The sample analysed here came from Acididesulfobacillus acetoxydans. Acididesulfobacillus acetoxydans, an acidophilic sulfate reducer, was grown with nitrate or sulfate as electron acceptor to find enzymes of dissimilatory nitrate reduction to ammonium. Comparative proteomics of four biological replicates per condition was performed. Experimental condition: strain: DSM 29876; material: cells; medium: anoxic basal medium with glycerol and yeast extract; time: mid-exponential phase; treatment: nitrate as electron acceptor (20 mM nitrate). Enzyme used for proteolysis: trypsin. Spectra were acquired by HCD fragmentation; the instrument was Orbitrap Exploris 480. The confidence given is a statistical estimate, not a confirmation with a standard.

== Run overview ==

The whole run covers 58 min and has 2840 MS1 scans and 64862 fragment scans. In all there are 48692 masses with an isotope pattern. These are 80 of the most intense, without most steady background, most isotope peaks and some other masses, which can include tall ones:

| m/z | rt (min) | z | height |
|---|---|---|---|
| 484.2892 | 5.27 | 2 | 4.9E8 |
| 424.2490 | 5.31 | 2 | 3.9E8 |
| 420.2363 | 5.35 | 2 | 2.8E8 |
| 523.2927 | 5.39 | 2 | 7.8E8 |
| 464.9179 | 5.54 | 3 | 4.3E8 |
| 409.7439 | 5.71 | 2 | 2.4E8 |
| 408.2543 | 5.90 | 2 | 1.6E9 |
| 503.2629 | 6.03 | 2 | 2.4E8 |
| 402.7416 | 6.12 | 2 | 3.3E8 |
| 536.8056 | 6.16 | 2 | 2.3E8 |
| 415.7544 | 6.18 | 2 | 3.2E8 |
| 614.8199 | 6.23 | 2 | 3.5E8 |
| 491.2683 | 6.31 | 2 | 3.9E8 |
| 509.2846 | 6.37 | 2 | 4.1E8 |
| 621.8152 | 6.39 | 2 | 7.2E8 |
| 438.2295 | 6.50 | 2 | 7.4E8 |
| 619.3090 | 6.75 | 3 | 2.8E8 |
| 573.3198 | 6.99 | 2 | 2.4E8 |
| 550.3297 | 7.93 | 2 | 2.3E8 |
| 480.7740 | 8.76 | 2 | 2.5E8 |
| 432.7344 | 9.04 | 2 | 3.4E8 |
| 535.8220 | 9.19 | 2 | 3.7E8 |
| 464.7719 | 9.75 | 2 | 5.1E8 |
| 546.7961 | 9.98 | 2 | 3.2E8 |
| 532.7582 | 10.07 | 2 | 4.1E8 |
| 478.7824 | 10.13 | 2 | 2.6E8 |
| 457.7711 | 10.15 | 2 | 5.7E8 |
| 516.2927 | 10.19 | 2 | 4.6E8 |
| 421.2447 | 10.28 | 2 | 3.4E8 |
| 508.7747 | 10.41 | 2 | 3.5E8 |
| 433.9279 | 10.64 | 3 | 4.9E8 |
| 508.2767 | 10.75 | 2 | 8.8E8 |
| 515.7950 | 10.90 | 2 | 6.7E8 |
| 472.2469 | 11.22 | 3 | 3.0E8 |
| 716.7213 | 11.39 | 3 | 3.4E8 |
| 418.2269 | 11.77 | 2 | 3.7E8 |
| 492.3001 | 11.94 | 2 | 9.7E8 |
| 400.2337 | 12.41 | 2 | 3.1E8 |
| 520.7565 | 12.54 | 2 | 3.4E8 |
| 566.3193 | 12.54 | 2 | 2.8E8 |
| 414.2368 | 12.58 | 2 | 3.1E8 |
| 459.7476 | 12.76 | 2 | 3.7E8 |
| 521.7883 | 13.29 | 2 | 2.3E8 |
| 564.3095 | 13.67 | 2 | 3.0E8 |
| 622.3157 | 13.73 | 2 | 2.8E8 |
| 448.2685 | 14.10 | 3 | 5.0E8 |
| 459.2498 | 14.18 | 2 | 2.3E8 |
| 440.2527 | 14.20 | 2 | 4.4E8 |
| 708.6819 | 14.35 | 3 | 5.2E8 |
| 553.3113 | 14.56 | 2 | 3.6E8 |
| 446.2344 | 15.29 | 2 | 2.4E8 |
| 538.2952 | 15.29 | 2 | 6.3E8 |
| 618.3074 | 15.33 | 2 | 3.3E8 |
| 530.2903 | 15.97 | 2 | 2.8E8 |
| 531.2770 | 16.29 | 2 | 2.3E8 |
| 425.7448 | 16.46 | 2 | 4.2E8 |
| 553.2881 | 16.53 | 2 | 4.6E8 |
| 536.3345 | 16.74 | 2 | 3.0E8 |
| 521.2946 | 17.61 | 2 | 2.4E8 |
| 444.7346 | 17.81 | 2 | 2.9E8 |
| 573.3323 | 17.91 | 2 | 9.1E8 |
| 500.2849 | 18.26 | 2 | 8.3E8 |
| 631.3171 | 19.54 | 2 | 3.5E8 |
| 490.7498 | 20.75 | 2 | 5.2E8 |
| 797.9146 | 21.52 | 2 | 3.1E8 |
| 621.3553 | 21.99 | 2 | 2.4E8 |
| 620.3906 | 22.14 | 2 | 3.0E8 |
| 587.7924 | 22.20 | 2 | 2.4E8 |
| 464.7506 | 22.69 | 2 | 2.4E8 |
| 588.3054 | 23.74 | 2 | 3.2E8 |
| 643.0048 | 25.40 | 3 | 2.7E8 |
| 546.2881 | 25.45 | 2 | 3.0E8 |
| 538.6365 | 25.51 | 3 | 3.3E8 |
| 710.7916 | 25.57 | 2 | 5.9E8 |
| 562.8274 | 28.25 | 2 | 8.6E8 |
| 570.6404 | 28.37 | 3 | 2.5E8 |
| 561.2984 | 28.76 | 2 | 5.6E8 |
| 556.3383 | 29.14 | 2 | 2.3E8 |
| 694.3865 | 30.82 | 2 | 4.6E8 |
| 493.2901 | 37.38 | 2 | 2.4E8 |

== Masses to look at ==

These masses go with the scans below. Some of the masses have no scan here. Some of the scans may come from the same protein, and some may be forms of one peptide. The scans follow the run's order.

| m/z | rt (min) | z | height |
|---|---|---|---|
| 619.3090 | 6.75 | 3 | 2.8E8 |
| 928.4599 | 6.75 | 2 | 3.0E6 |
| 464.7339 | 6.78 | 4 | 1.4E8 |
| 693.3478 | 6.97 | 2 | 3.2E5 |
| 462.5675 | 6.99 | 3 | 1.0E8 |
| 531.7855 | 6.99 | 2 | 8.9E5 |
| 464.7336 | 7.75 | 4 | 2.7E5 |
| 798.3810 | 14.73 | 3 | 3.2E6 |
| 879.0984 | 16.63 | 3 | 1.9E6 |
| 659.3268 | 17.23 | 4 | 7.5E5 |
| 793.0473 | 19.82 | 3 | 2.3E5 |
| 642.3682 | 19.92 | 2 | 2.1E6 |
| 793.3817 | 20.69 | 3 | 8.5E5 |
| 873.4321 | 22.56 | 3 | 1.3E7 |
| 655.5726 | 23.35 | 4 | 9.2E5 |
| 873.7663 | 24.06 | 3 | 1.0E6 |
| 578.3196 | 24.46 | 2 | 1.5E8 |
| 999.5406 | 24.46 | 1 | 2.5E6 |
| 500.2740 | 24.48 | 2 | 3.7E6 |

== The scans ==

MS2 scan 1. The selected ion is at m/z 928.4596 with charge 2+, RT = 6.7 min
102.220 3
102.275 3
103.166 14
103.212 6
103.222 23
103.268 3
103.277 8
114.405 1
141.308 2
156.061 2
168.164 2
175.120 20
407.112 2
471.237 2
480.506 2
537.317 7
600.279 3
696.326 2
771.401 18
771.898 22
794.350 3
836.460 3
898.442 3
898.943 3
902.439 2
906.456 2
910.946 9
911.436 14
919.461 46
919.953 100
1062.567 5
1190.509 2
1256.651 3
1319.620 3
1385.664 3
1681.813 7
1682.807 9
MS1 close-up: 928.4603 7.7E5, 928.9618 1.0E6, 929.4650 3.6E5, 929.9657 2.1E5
Peptide candidates:
- QADREGHPEVAEAYKR, very likely
Peak annotations: 175.120 -> y1, 471.237 -> b4, 537.317 -> y4, 600.279 -> b5, 771.401 -> y13++, 771.898 -> y13++ 13C, 794.350 -> b7, 836.460 -> y7, 919.461 -> precursor-H2O++, 919.953 -> precursor-NH3++, 1062.567 -> y9, 1256.651 -> y11, 1319.620 -> b12, 1681.813 -> b15, 1682.807 -> b15 13C

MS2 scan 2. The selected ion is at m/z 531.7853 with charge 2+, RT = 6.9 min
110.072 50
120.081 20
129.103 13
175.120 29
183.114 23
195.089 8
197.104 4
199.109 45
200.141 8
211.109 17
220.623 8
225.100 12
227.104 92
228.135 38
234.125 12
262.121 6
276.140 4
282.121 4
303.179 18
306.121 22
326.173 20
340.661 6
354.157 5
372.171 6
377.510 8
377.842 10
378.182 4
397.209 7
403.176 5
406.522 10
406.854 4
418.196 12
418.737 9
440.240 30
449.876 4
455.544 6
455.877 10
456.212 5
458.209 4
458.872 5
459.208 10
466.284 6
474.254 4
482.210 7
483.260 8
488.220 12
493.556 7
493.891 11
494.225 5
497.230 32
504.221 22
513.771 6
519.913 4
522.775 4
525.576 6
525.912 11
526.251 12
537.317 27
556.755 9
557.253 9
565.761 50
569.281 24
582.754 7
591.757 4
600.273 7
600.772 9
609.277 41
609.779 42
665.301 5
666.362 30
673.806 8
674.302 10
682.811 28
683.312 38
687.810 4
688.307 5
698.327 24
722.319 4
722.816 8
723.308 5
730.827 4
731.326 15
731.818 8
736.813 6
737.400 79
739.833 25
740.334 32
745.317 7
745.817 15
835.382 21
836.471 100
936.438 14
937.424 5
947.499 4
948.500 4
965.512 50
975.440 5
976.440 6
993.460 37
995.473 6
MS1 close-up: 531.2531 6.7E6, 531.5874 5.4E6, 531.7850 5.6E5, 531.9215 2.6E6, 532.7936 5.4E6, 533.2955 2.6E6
Against scan 1, this peptide measures about 793.35 Da lighter. Recurring here: that scan's y1, y4 and y7.
Peptide candidates:
- PEVAEAYKR, near certain
Peak annotations: 175.120 -> y1, 199.109 -> a2, 227.104 -> b2, 326.173 -> b3, 397.209 -> b4, 418.737 -> y7++, 466.284 -> y3, 474.254 -> y8-H2O++, 483.260 -> y8++, 522.775 -> precursor-H2O++, 526.251 -> b5, 537.317 -> y4, 666.362 -> y5, 737.400 -> y6, 836.471 -> y7, 947.499 -> y8-H2O, 948.500 -> y8-H2O 13C, 965.512 -> y8

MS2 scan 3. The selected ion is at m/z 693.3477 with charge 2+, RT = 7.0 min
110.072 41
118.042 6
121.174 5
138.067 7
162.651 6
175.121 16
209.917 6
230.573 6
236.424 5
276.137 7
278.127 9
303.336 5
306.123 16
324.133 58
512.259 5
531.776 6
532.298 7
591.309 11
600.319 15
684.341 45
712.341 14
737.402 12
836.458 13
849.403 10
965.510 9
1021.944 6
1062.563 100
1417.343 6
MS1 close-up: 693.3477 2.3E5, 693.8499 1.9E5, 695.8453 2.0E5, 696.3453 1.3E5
Relative to scan 2, this peptide measures about 323.12 Da heavier. The two peak together, so the shorter may have broken off the longer in the ion source. Recurring here: scan 2's y1, y6, y7 and y8.
Peptide candidates:
- EGHPEVAEAYKR, near certain
Peak annotations: 110.072 -> imm. H, 175.121 -> y1, 306.123 -> b3-H2O, 324.133 -> b3, 531.776 -> y9++, 591.309 -> y10-H2O++, 600.319 -> y10++, 684.341 -> precursor-H2O++, 737.402 -> y6, 836.458 -> y7, 965.510 -> y8, 1062.563 -> y9

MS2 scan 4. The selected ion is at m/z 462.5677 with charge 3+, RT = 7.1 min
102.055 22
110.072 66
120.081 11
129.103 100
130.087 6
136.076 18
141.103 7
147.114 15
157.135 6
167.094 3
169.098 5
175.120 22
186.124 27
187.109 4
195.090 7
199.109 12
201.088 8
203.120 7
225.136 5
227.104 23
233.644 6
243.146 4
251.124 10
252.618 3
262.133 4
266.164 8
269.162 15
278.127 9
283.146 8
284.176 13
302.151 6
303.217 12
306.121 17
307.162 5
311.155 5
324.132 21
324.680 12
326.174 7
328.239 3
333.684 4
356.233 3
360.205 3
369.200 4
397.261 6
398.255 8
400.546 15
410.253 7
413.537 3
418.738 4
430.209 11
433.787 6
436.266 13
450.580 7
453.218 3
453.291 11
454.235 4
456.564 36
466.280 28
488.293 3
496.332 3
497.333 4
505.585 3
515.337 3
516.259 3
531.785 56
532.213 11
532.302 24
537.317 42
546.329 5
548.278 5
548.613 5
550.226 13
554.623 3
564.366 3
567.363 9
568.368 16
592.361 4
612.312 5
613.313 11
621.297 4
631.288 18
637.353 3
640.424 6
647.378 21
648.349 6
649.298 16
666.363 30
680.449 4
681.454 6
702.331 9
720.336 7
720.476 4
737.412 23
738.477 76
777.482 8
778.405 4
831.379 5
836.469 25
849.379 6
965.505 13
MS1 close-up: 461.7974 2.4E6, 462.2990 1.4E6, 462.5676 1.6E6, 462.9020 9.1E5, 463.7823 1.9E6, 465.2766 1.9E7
The same neutral mass as scan 3, at another charge and at about the same time. The peaks in common include that scan's b3, y1, y7, y8 and y9++.
Peptide candidates:
- EGHPEVAEAYKR, near certain
Peak annotations: 102.055 -> a1, 110.072 -> imm. H, 136.076 -> imm. Y, 167.094 -> GH-CO internal, 175.120 -> y1, 195.090 -> GH internal, 199.109 -> PE-CO internal, 201.088 -> AE internal, 227.104 -> PE internal, 233.644 -> y3++, 269.162 -> y4++, 303.217 -> y2, 306.121 -> b3-H2O, 324.132 -> b3, 324.680 -> y5-H2O++, 326.174 -> PEV internal, 333.684 -> y5++, 369.200 -> y6++, 400.546 -> y10+++, 418.738 -> y7++, 456.564 -> precursor-H2O+++, 466.280 -> y3, 531.785 -> y9++, 532.213 -> b5-H2O, 537.317 -> y4, 550.226 -> b5, 631.288 -> b6-H2O, 648.349 -> y5-H2O, 649.298 -> b6, 666.363 -> y5, 702.331 -> b7-H2O, 720.336 -> b7, 836.469 -> y7, 849.379 -> b8, 965.505 -> y8

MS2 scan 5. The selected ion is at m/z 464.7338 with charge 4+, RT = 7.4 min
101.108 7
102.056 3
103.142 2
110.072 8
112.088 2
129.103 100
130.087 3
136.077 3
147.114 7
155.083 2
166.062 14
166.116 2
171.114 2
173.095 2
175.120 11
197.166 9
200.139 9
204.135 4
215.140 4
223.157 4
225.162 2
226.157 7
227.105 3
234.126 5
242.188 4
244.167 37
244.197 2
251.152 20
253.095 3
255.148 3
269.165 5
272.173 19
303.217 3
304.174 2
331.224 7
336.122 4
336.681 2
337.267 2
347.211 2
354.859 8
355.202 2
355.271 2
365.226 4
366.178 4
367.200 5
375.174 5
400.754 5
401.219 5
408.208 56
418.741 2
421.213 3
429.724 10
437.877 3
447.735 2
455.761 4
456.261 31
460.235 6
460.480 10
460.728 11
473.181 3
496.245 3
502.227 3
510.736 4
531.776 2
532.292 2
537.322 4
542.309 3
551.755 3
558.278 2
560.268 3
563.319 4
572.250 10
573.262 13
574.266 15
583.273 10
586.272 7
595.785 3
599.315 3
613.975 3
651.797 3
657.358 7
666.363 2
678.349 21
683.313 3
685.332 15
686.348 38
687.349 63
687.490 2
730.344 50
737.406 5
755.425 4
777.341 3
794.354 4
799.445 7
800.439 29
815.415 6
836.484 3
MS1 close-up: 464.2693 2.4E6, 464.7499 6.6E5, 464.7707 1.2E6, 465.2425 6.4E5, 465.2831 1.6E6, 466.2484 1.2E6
Same neutral mass as scan 1, at another charge. Shared peaks include scan 1's b7, y1 and y4.
Peptide candidates:
- QADREGHPEVAEAYKR, very likely
Peak annotations: 101.108 -> imm. K, 102.056 -> imm. E, 110.072 -> imm. H, 112.088 -> imm. R-NH3, 136.077 -> imm. Y, 175.120 -> y1, 269.165 -> y4++, 303.217 -> y2, 354.859 -> y9+++, 418.741 -> y7++, 460.235 -> precursor-H2O++++, 460.480 -> precursor-NH3++++, 460.728 -> precursor-NH3++++ 13C, 502.227 -> b9-NH3++, 510.736 -> b9++, 531.776 -> y9++, 537.322 -> y4, 551.755 -> b10-NH3++, 560.268 -> b10++, 595.785 -> b11++, 651.797 -> b12-NH3++, 666.363 -> y5, 737.406 -> y6, 777.341 -> b14++, 794.354 -> b7, 836.484 -> y7
Looks chimeric with: IHDGYVPK, 2+, precursor 464.75. Ions: 147.114 -> y1, 244.167 -> y2, 251.152 -> b2, 366.178 -> b3, 586.272 -> b5, 678.349 -> y6, 685.332 -> b6, 815.415 -> y7

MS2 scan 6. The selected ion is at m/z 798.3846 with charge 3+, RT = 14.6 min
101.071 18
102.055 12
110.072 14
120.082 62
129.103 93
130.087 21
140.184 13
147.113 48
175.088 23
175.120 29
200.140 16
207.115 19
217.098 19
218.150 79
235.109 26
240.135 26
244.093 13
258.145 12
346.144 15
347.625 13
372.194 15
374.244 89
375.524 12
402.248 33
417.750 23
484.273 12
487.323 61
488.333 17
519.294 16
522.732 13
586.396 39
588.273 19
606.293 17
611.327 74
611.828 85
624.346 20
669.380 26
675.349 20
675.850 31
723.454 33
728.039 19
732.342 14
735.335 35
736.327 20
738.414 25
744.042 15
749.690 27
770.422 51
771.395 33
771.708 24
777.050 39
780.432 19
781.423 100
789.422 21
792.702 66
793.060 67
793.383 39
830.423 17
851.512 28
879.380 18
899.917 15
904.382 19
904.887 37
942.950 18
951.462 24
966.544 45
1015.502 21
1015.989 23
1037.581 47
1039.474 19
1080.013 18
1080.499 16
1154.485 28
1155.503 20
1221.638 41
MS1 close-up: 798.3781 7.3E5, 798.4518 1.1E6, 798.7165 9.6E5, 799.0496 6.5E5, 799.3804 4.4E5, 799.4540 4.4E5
Peptide candidates:
- FSEKNESGM(+15.99)QW(+15.99)ADQHVIGVAK, very likely
Peak annotations: 101.071 -> imm. Q, 102.055 -> imm. E, 110.072 -> imm. H, 120.082 -> imm. F, 129.103 -> y1-H2O, 130.087 -> y1-NH3, 147.113 -> y1, 200.140 -> y2-H2O, 207.115 -> a2, 217.098 -> b2-H2O, 218.150 -> y2, 235.109 -> b2, 240.135 -> EK-H2O internal, 244.093 -> NE internal, 258.145 -> EK internal, 346.144 -> b3-H2O, 374.244 -> y4, 417.750 -> y8-NH3++, 487.323 -> y5, 519.294 -> y10++, 586.396 -> y6, 588.273 -> b5-H2O, 606.293 -> b5, 611.327 -> y11-H2O++, 611.828 -> y11-NH3++, 675.349 -> y12-H2O++, 675.850 -> y12-NH3++, 723.454 -> y7, 735.335 -> b6, 777.050 -> precursor-CH4SO+++, 792.702 -> precursor-NH3+++, 851.512 -> y8, 879.380 -> b8, 904.382 -> b15++, 904.887 -> b15++ 13C, 942.950 -> y17-NH3++, 951.462 -> y17++, 966.544 -> y9, 1015.502 -> y18++, 1037.581 -> y10, 1080.013 -> y19++, 1154.485 -> b10, 1221.638 -> y11-H2O

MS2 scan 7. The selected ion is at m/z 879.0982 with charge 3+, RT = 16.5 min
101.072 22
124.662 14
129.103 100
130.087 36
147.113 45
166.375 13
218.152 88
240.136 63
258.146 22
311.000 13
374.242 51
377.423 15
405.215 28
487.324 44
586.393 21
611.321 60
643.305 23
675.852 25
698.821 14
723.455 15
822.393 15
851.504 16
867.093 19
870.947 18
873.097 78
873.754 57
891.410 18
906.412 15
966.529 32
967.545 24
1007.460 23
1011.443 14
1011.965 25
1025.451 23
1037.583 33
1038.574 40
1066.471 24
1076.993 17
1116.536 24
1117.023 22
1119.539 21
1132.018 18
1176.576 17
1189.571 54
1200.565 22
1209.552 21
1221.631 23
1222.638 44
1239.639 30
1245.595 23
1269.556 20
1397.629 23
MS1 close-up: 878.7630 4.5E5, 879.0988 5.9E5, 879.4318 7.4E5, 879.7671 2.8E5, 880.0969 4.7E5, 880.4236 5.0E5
Compared with scan 6, the neutral mass is about 242.14 Da heavier. Recurring here: that scan's y2, y4, y5, y6, y7, y8, y9 and y10. Shifted by that mass, divided by the ion's charge: scan 6's b15++ to 1025.451 (b17++ here).
Peptide candidates:
- EKFSEKNESGMQ(+0.98)W(+15.99)ADQHVIGVAK, toss-up
- EKFSEKNESGM(+15.99)QWADQHVIGVAK as its M+1 isotope, long shot
- EKFSEKNESGM(+15.99)Q(+0.98)WADQHVIGVAK, long shot
Peak annotations, taking the likeliest candidate: 101.072 -> imm. Q, 129.103 -> y1-H2O, 130.087 -> y1-NH3, 147.113 -> y1, 218.152 -> y2, 240.136 -> b2-H2O, 258.146 -> b2, 374.242 -> y4, 405.215 -> b3, 487.324 -> y5, 586.393 -> y6, 611.321 -> y11-H2O++, 675.852 -> y12-H2O++, 723.455 -> y7, 822.393 -> y15++, 851.504 -> y8, 873.097 -> precursor-H2O+++, 966.529 -> y9, 1025.451 -> b17++, 1037.583 -> y10, 1066.471 -> b18-NH3++, 1189.571 -> y21++, 1200.565 -> b21-H2O++, 1209.552 -> b21++, 1221.631 -> y11-H2O, 1222.638 -> y11-NH3, 1239.639 -> y11

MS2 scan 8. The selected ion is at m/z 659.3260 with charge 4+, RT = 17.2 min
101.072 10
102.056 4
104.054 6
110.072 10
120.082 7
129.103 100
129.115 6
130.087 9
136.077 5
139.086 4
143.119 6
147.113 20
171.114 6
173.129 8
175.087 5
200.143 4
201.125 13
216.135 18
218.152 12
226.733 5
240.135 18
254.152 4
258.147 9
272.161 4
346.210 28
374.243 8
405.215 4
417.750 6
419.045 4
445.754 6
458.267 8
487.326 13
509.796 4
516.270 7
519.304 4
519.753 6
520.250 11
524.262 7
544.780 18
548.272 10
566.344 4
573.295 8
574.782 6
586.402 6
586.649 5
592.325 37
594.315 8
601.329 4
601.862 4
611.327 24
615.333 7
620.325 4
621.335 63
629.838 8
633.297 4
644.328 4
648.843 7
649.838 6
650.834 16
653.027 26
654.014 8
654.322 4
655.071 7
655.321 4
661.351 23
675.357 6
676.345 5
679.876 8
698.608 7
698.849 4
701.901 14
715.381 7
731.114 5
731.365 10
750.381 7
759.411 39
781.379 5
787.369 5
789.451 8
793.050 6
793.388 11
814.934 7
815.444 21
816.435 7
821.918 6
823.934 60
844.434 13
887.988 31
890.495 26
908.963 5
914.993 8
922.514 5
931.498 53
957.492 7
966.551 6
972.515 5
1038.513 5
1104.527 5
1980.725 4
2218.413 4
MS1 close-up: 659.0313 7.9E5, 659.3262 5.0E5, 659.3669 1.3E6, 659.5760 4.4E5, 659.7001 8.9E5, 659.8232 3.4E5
Against scan 6, the neutral mass is about 241.14 Da heavier. Recurring here: scan 6's y1, y2, y4, y5, y6, y9 and y10++.
Peptide candidates:
- EKFSEKNESGM(+15.99)QWADQHVIGVAK, very likely
Peak annotations: 101.072 -> imm. Q, 102.056 -> a1, 104.054 -> imm. M, 110.072 -> imm. H, 120.082 -> imm. F, 129.103 -> y1-H2O, 130.087 -> y1-NH3, 147.113 -> y1, 200.143 -> y2-H2O, 201.125 -> y2-NH3, 218.152 -> y2, 240.135 -> b2-H2O, 258.147 -> b2, 374.243 -> y4, 405.215 -> b3, 417.750 -> y8-NH3++, 487.326 -> y5, 519.304 -> y10++, 548.272 -> y15+++, 586.402 -> y6, 655.071 -> precursor-NH3++++, 655.321 -> precursor-NH3++++ 13C, 731.365 -> b6-H2O, 793.050 -> y21+++, 793.388 -> y21+++ 13C, 821.918 -> y15++, 966.551 -> y9
Looks chimeric with: ISKEDAEALKTKLSDAGAK, 3+, precursor 659.03. Ions: 346.210 -> y4, 458.267 -> b4, 573.295 -> b5, 644.328 -> b6, 789.451 -> y8, 890.495 -> y9, 957.492 -> b9

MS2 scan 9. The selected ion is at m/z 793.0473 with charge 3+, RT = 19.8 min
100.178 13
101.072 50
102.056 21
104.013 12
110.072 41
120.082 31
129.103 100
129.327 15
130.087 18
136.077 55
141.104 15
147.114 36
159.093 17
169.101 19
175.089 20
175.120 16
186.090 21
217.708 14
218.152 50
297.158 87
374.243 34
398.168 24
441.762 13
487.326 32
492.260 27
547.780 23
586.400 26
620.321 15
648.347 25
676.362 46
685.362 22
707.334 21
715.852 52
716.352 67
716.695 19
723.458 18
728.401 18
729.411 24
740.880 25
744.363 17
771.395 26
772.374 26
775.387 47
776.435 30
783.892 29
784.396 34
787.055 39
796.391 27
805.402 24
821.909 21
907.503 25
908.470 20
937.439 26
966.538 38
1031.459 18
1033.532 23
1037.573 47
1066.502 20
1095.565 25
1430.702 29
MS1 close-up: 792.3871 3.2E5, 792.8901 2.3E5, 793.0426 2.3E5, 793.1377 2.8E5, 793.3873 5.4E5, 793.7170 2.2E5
Compared with scan 6, this peptide measures about 16.01 Da lighter. The peaks in common include that scan's y1, y2, y4, y5, y6, y7, y9 and y10.
Peptide candidates:
- FSEKNESGM(+15.99)QWADQHVIGVAK, near certain
Peak annotations: 101.072 -> imm. Q, 102.056 -> imm. E, 110.072 -> imm. H, 120.082 -> imm. F, 129.103 -> y1-H2O, 130.087 -> y1-NH3, 147.114 -> y1, 159.093 -> imm. W, 218.152 -> y2, 374.243 -> y4, 487.326 -> y5, 586.400 -> y6, 676.362 -> y12++, 723.458 -> y7, 740.880 -> y13-H2O++, 787.055 -> precursor-H2O+++, 821.909 -> y15++, 966.538 -> y9, 1037.573 -> y10

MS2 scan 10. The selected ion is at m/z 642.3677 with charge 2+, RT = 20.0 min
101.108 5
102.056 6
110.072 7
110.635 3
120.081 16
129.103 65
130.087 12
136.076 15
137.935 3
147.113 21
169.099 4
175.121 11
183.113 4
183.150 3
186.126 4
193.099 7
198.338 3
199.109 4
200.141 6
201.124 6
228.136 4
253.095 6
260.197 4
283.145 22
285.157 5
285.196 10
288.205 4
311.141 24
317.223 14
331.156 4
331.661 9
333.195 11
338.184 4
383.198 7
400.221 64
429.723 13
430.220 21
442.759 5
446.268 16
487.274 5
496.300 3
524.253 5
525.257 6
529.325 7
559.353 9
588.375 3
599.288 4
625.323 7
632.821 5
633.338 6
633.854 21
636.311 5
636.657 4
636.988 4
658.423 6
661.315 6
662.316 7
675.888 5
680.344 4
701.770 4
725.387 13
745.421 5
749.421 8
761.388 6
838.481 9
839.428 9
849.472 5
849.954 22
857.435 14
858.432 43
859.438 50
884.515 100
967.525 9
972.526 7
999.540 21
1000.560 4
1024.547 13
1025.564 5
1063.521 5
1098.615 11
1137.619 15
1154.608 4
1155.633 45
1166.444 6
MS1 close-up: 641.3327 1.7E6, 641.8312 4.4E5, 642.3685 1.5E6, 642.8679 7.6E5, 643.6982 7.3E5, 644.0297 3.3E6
Peptide candidates:
- KGVDPEVIEGLK, near certain
Peak annotations: 101.108 -> a1, 102.056 -> imm. E, 129.103 -> y1-H2O, 130.087 -> y1-NH3, 147.113 -> y1, 169.099 -> b2-NH3, 186.126 -> b2, 260.197 -> y2, 285.196 -> b3, 317.223 -> y3, 383.198 -> b4-NH3, 400.221 -> b4, 442.759 -> y8++, 446.268 -> y4, 559.353 -> y5, 625.323 -> PEVIEG internal, 633.854 -> precursor-NH3++, 658.423 -> y6, 725.387 -> b7, 838.481 -> b8, 884.515 -> y8, 967.525 -> b9, 999.540 -> y9, 1024.547 -> b10, 1098.615 -> y10, 1137.619 -> b11, 1155.633 -> y11

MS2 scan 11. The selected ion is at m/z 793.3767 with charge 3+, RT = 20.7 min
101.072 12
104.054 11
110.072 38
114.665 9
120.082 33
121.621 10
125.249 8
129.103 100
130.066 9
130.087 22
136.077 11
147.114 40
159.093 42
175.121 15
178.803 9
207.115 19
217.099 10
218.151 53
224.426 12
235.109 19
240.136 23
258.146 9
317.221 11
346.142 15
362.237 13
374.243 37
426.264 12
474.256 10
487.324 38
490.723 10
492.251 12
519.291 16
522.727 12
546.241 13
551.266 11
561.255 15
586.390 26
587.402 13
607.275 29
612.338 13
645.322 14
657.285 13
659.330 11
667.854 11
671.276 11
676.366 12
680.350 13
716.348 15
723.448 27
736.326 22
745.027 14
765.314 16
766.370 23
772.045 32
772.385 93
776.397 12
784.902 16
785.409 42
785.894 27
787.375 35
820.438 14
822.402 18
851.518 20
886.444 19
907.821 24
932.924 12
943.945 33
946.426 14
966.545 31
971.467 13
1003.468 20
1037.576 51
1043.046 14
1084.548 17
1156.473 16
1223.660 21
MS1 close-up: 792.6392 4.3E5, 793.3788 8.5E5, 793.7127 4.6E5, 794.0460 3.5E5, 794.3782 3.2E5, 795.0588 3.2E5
Compared with scan 9, the neutral mass is about 0.99 Da heavier. The peaks in common include scan 9's y2, y4, y5, y6, y7, y9, y10 and y12++.
Peptide candidates:
- FSEKN(+0.98)ESGM(+15.99)QWADQHVIGVAK, very likely
Peak annotations: 101.072 -> imm. Q, 104.054 -> imm. M, 110.072 -> imm. H, 120.082 -> imm. F, 129.103 -> y1-H2O, 130.087 -> y1-NH3, 147.114 -> y1, 159.093 -> imm. W, 207.115 -> a2, 217.099 -> b2-H2O, 218.151 -> y2, 235.109 -> b2, 240.136 -> EK-H2O internal, 258.146 -> EK internal, 317.221 -> y3, 346.142 -> b3-H2O, 362.237 -> y7++, 374.243 -> y4, 426.264 -> y8++, 487.324 -> y5, 492.251 -> b4, 519.291 -> y10++, 586.390 -> y6, 607.275 -> b5, 612.338 -> y11++, 667.854 -> y12-NH3++, 671.276 -> b11++, 676.366 -> y12++, 723.448 -> y7, 736.326 -> b6, 772.045 -> precursor-CH4SO+++, 787.375 -> precursor-H2O+++, 851.518 -> y8, 886.444 -> y16++, 943.945 -> y17++, 966.545 -> y9, 1037.576 -> y10, 1223.660 -> y11

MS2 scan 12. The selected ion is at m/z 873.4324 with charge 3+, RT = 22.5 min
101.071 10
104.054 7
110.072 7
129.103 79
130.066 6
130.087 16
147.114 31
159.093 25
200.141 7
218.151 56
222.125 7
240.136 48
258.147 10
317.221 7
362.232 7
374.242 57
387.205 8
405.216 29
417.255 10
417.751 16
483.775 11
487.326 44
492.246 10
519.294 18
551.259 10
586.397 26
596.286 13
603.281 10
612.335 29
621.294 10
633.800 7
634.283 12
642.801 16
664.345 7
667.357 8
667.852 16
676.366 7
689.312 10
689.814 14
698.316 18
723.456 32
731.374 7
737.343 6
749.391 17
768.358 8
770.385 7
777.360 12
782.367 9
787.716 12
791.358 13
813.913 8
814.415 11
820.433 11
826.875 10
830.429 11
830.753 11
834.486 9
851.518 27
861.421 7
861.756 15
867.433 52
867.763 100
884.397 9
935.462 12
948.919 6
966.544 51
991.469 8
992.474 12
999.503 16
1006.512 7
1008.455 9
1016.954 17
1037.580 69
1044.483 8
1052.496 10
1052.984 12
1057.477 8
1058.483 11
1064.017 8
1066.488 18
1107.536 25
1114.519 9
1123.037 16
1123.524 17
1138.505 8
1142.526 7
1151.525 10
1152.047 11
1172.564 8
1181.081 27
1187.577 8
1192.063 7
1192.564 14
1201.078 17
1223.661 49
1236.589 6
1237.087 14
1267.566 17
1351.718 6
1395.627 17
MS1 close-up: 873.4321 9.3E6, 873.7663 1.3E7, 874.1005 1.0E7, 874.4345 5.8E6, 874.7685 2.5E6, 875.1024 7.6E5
Relative to scan 8, the neutral mass is about 16.00 Da lighter. Shared peaks include scan 8's b3, y1, y2, y4, y5, y6, y9 and y10++. Moved by the same mass, divided by the ion's charge: that scan's y15++ to 813.913, y21+++ to 787.716.
Peptide candidates:
- EKFSEKNESGMQWADQHVIGVAK, near certain
Peak annotations: 101.071 -> imm. Q, 104.054 -> imm. M, 110.072 -> imm. H, 129.103 -> y1-H2O, 130.087 -> y1-NH3, 147.114 -> y1, 159.093 -> imm. W, 200.141 -> y2-H2O, 218.151 -> y2, 240.136 -> b2-H2O, 258.147 -> b2, 317.221 -> y3, 362.232 -> y7++, 374.242 -> y4, 387.205 -> b3-H2O, 405.216 -> b3, 417.751 -> y8-NH3++, 483.775 -> y9++, 487.326 -> y5, 492.246 -> b4, 519.294 -> y10++, 586.397 -> y6, 603.281 -> b5-H2O, 612.335 -> y11++, 621.294 -> b5, 634.283 -> b11++, 667.357 -> y12-H2O++, 667.852 -> y12-NH3++, 676.366 -> y12++, 689.312 -> b12-H2O++, 689.814 -> b12-NH3++, 698.316 -> b12++, 723.456 -> y7, 731.374 -> b6-H2O, 749.391 -> b6, 770.385 -> y14++, 782.367 -> b13-H2O++, 787.716 -> y21+++, 791.358 -> b13++, 813.913 -> y15++, 814.415 -> y15++ 13C, 826.875 -> b14++, 834.486 -> y8-NH3, 851.518 -> y8, 867.433 -> precursor-H2O+++, 867.763 -> precursor-NH3+++, 884.397 -> b15++, 935.462 -> y17++, 966.544 -> y9, 992.474 -> b8, 999.503 -> y18++, 1008.455 -> b17-NH3++, 1016.954 -> b17++, 1037.580 -> y10, 1057.477 -> b18-H2O++, 1064.017 -> y19++, 1066.488 -> b18++, 1107.536 -> y20++, 1114.519 -> b19-NH3++, 1123.037 -> b19++, 1142.526 -> b20-H2O++, 1151.525 -> b20++, 1172.564 -> y21-NH3++, 1181.081 -> y21++, 1192.063 -> b21-H2O++, 1192.564 -> b21-NH3++, 1201.078 -> b21++, 1223.661 -> y11, 1236.589 -> b22++, 1237.087 -> b22++ 13C, 1267.566 -> b11, 1351.718 -> y12, 1395.627 -> b12

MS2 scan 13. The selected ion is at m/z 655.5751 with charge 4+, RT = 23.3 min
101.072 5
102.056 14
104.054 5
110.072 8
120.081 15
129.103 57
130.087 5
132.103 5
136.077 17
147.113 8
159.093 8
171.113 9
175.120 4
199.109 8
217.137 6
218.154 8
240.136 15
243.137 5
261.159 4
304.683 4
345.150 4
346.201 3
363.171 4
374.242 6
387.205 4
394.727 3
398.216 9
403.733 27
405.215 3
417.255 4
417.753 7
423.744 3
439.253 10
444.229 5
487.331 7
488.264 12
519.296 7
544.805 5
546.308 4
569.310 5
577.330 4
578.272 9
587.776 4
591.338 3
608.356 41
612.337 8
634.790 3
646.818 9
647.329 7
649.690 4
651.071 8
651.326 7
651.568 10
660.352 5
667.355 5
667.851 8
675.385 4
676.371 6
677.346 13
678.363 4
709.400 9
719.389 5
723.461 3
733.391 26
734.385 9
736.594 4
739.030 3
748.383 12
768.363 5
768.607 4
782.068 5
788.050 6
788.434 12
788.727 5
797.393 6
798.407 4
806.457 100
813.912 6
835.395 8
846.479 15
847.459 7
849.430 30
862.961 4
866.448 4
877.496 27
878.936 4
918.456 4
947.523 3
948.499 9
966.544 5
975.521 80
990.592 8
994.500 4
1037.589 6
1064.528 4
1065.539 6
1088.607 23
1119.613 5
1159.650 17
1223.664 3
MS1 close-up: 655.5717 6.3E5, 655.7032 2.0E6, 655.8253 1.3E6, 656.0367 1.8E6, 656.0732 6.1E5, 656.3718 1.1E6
Peptide candidates:
- EKFSEKNESGMQWADQHVIGVAK as its M+1 isotope, toss-up
- EKFSEKN(+0.98)ESGMQWADQHVIGVAK, toss-up
Deamidation and a 13C precursor both add about 1 Da.
Peak annotations, taking the likeliest candidate: 101.072 -> imm. Q, 102.056 -> a1, 104.054 -> imm. M, 110.072 -> imm. H, 120.081 -> imm. F, 129.103 -> y1-H2O, 130.087 -> y1-NH3, 147.113 -> y1, 159.093 -> imm. W, 218.154 -> y2, 240.136 -> b2-H2O, 374.242 -> y4, 387.205 -> b3-H2O, 405.215 -> b3, 417.753 -> y8-NH3++, 487.331 -> y5, 519.296 -> y10++, 612.337 -> y11++, 651.071 -> precursor-NH3++++, 651.326 -> precursor-NH3++++ 13C, 667.355 -> y12-H2O++, 667.851 -> y12-NH3++, 676.371 -> y12++, 723.461 -> y7, 813.912 -> y15++, 966.544 -> y9, 1037.589 -> y10, 1223.664 -> y11

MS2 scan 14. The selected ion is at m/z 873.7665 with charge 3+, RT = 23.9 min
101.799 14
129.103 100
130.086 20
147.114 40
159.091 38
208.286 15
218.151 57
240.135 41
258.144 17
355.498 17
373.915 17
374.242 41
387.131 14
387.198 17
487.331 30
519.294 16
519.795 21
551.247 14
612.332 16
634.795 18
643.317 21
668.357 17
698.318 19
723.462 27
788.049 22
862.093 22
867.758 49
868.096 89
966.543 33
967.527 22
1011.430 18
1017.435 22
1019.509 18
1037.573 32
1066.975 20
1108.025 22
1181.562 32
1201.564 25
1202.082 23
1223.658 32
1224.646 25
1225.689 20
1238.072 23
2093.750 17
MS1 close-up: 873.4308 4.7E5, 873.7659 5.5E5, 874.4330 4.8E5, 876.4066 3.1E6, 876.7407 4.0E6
Peptide candidates:
- EKFSEKN(+0.98)ESGMQWADQHVIGVAK, toss-up
- EKFSEKNESGMQ(+0.98)WADQHVIGVAK, long shot
- EKFSEKNESGMQWADQHVIGVAK as its M+1 isotope, long shot
Peak annotations, taking the likeliest candidate: 129.103 -> y1-H2O, 130.086 -> y1-NH3, 147.114 -> y1, 159.091 -> imm. W, 218.151 -> y2, 240.135 -> b2-H2O, 258.144 -> b2, 374.242 -> y4, 387.198 -> b3-H2O, 487.331 -> y5, 519.294 -> y10++, 612.332 -> y11++, 723.462 -> y7, 788.049 -> y21+++, 867.758 -> precursor-H2O+++, 868.096 -> precursor-H2O+++ 13C, 966.543 -> y9, 1017.435 -> b17++, 1037.573 -> y10, 1066.975 -> b18++, 1108.025 -> y20++, 1181.562 -> y21++, 1201.564 -> b21++, 1223.658 -> y11

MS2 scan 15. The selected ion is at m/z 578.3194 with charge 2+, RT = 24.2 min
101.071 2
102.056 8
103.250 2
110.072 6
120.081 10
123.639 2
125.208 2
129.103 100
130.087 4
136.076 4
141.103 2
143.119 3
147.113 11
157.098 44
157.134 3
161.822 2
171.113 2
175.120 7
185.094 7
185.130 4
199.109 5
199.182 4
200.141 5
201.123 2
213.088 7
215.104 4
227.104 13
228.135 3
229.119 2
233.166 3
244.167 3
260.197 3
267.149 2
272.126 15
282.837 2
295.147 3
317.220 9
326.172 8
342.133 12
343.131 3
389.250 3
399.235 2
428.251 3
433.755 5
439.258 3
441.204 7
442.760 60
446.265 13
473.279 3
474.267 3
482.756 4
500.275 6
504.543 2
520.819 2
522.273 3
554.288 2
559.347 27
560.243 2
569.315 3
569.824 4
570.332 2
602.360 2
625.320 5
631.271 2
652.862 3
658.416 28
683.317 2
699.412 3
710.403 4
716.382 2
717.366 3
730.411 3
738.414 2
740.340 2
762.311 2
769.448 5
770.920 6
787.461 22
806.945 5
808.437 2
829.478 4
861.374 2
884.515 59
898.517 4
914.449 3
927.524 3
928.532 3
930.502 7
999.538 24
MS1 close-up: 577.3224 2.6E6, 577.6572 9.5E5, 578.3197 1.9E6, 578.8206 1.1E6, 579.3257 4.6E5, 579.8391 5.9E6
Against scan 10, this peptide measures about 128.10 Da lighter. Shared peaks include that scan's y2, y3, y4, y5, y6, y8, y8++ and y9. Shifted by that mass: that scan's b3 to 157.098 (b2 here), b4 to 272.126 (b3 here).
Peptide candidates:
- GVDPEVIEGLK, near certain
Peak annotations: 102.056 -> imm. E, 129.103 -> a2, 130.087 -> y1-NH3, 143.119 -> GL-CO internal, 147.113 -> y1, 157.098 -> b2, 171.113 -> GL internal, 185.094 -> DP-CO internal, 199.109 -> PE-CO internal, 201.123 -> EV-CO internal, 213.088 -> DP internal, 215.104 -> VD internal, 227.104 -> PE internal, 229.119 -> EV internal, 260.197 -> y2, 272.126 -> b3, 317.220 -> y3, 326.172 -> PEV internal, 342.133 -> DPE internal, 428.251 -> y4-H2O, 433.755 -> y8-H2O++, 439.258 -> PEVI internal, 442.760 -> y8++, 446.265 -> y4, 500.275 -> y9++, 559.347 -> y5, 569.315 -> precursor-H2O++, 625.320 -> PEVIEG internal, 658.416 -> y6, 769.448 -> y7-H2O, 787.461 -> y7, 884.515 -> y8, 999.538 -> y9

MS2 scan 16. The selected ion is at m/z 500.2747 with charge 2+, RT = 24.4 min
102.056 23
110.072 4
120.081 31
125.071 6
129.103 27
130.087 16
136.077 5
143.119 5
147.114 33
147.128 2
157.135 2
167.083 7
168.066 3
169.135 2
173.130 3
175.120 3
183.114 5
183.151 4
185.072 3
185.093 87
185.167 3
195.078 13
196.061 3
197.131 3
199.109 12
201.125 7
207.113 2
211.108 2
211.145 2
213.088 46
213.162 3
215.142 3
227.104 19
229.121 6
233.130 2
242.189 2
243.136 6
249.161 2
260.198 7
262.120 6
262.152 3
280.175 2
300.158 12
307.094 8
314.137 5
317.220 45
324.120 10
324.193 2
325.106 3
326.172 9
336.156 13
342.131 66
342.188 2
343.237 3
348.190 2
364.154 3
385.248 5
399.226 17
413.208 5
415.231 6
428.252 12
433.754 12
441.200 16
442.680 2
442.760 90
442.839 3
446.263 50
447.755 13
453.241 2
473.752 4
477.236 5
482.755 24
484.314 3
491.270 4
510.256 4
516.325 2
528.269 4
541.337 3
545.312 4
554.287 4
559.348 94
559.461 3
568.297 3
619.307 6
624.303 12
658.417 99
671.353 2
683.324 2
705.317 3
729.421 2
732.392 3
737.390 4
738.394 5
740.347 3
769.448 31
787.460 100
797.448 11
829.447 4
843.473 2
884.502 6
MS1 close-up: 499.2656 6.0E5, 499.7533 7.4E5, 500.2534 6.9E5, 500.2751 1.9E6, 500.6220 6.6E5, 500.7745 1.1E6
Relative to scan 15, this peptide measures about 156.09 Da lighter. The two peak together, so the shorter may have broken off the longer in the ion source. Shared peaks include scan 15's y1, y2, y3, y4, y5, y6, y7 and y8++.
Peptide candidates:
- DPEVIEGLK, near certain
Peak annotations: 102.056 -> imm. E, 129.103 -> y1-H2O, 130.087 -> y1-NH3, 147.114 -> y1, 185.093 -> a2, 185.167 -> VI-CO internal, 195.078 -> b2-H2O, 199.109 -> PE-CO internal, 201.125 -> EV-CO internal, 211.108 -> EV-H2O internal, 213.088 -> b2, 213.162 -> VI internal, 215.142 -> IE-CO internal, 227.104 -> PE internal, 229.121 -> EV internal, 242.189 -> y2-H2O, 243.136 -> IE internal, 260.198 -> y2, 280.175 -> y5++, 300.158 -> IEG internal, 314.137 -> a3, 317.220 -> y3, 324.120 -> b3-H2O, 326.172 -> PEV internal, 342.131 -> b3, 399.226 -> VIEG internal, 413.208 -> a4, 428.252 -> y4-H2O, 433.754 -> y8-H2O++, 441.200 -> b4, 442.760 -> y8++, 446.263 -> y4, 491.270 -> precursor-H2O++, 541.337 -> y5-H2O, 554.287 -> b5, 559.348 -> y5, 568.297 -> PEVIE internal, 658.417 -> y6, 683.324 -> b6, 740.347 -> b7, 769.448 -> y7-H2O, 787.460 -> y7

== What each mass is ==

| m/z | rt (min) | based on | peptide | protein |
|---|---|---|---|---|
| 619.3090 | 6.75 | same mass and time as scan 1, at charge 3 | QADREGHPEVAEAYKR | Ferritin- like diiron domain protein (A0A8S0WDX7) |
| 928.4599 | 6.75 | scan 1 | QADREGHPEVAEAYKR | Ferritin- like diiron domain protein (A0A8S0WDX7) |
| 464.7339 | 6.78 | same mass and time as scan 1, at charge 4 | QADREGHPEVAEAYKR | Ferritin- like diiron domain protein (A0A8S0WDX7) |
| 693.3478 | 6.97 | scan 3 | EGHPEVAEAYKR | Ferritin- like diiron domain protein (A0A8S0WDX7) |
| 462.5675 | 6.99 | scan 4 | EGHPEVAEAYKR | Ferritin- like diiron domain protein (A0A8S0WDX7) |
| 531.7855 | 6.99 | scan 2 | PEVAEAYKR | Ferritin- like diiron domain protein (A0A8S0WDX7) |
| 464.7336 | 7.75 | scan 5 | QADREGHPEVAEAYKR | Ferritin- like diiron domain protein (A0A8S0WDX7) |
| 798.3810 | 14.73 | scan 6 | FSEKNESGM(+15.99)QW(+15.99)ADQHVIGVAK | Ferritin- like diiron domain protein (A0A8S0WDX7) |
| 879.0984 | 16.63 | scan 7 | EKFSEKNESGMQ(+0.98)W(+15.99)ADQHVIGVAK (modification uncertain) | Ferritin- like diiron domain protein (A0A8S0WDX7) |
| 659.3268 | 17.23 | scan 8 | EKFSEKNESGM(+15.99)QWADQHVIGVAK | Ferritin- like diiron domain protein (A0A8S0WDX7) |
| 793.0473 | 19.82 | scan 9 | FSEKNESGM(+15.99)QWADQHVIGVAK | Ferritin- like diiron domain protein (A0A8S0WDX7) |
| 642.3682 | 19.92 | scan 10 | KGVDPEVIEGLK | Ferritin- like diiron domain protein (A0A8S0WDX7) |
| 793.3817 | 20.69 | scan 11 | FSEKN(+0.98)ESGM(+15.99)QWADQHVIGVAK | Ferritin- like diiron domain protein (A0A8S0WDX7) |
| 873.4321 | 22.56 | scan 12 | EKFSEKNESGMQWADQHVIGVAK | Ferritin- like diiron domain protein (A0A8S0WDX7) |
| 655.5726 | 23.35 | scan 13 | EKFSEKNESGMQWADQHVIGVAK as its M+1 isotope (uncertain) | Ferritin- like diiron domain protein (A0A8S0WDX7) |
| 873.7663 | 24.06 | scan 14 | EKFSEKN(+0.98)ESGMQWADQHVIGVAK (modification uncertain) | Ferritin- like diiron domain protein (A0A8S0WDX7) |
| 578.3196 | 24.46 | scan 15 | GVDPEVIEGLK | Ferritin- like diiron domain protein (A0A8S0WDX7) |
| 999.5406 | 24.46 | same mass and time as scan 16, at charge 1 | DPEVIEGLK | Ferritin- like diiron domain protein (A0A8S0WDX7) |
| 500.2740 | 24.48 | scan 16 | DPEVIEGLK | Ferritin- like diiron domain protein (A0A8S0WDX7) |

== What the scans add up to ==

- Scans 1, 2, 3, 4, 5, 6, 7, 8, 9, 10, 11, 12, 13, 14, 15 and 16: 8 peptides of Ferritin- like diiron domain protein (DEACI_0288, A0A8S0WDX7). These scans cover residues 30-63 and 82-97 of its 180 residues.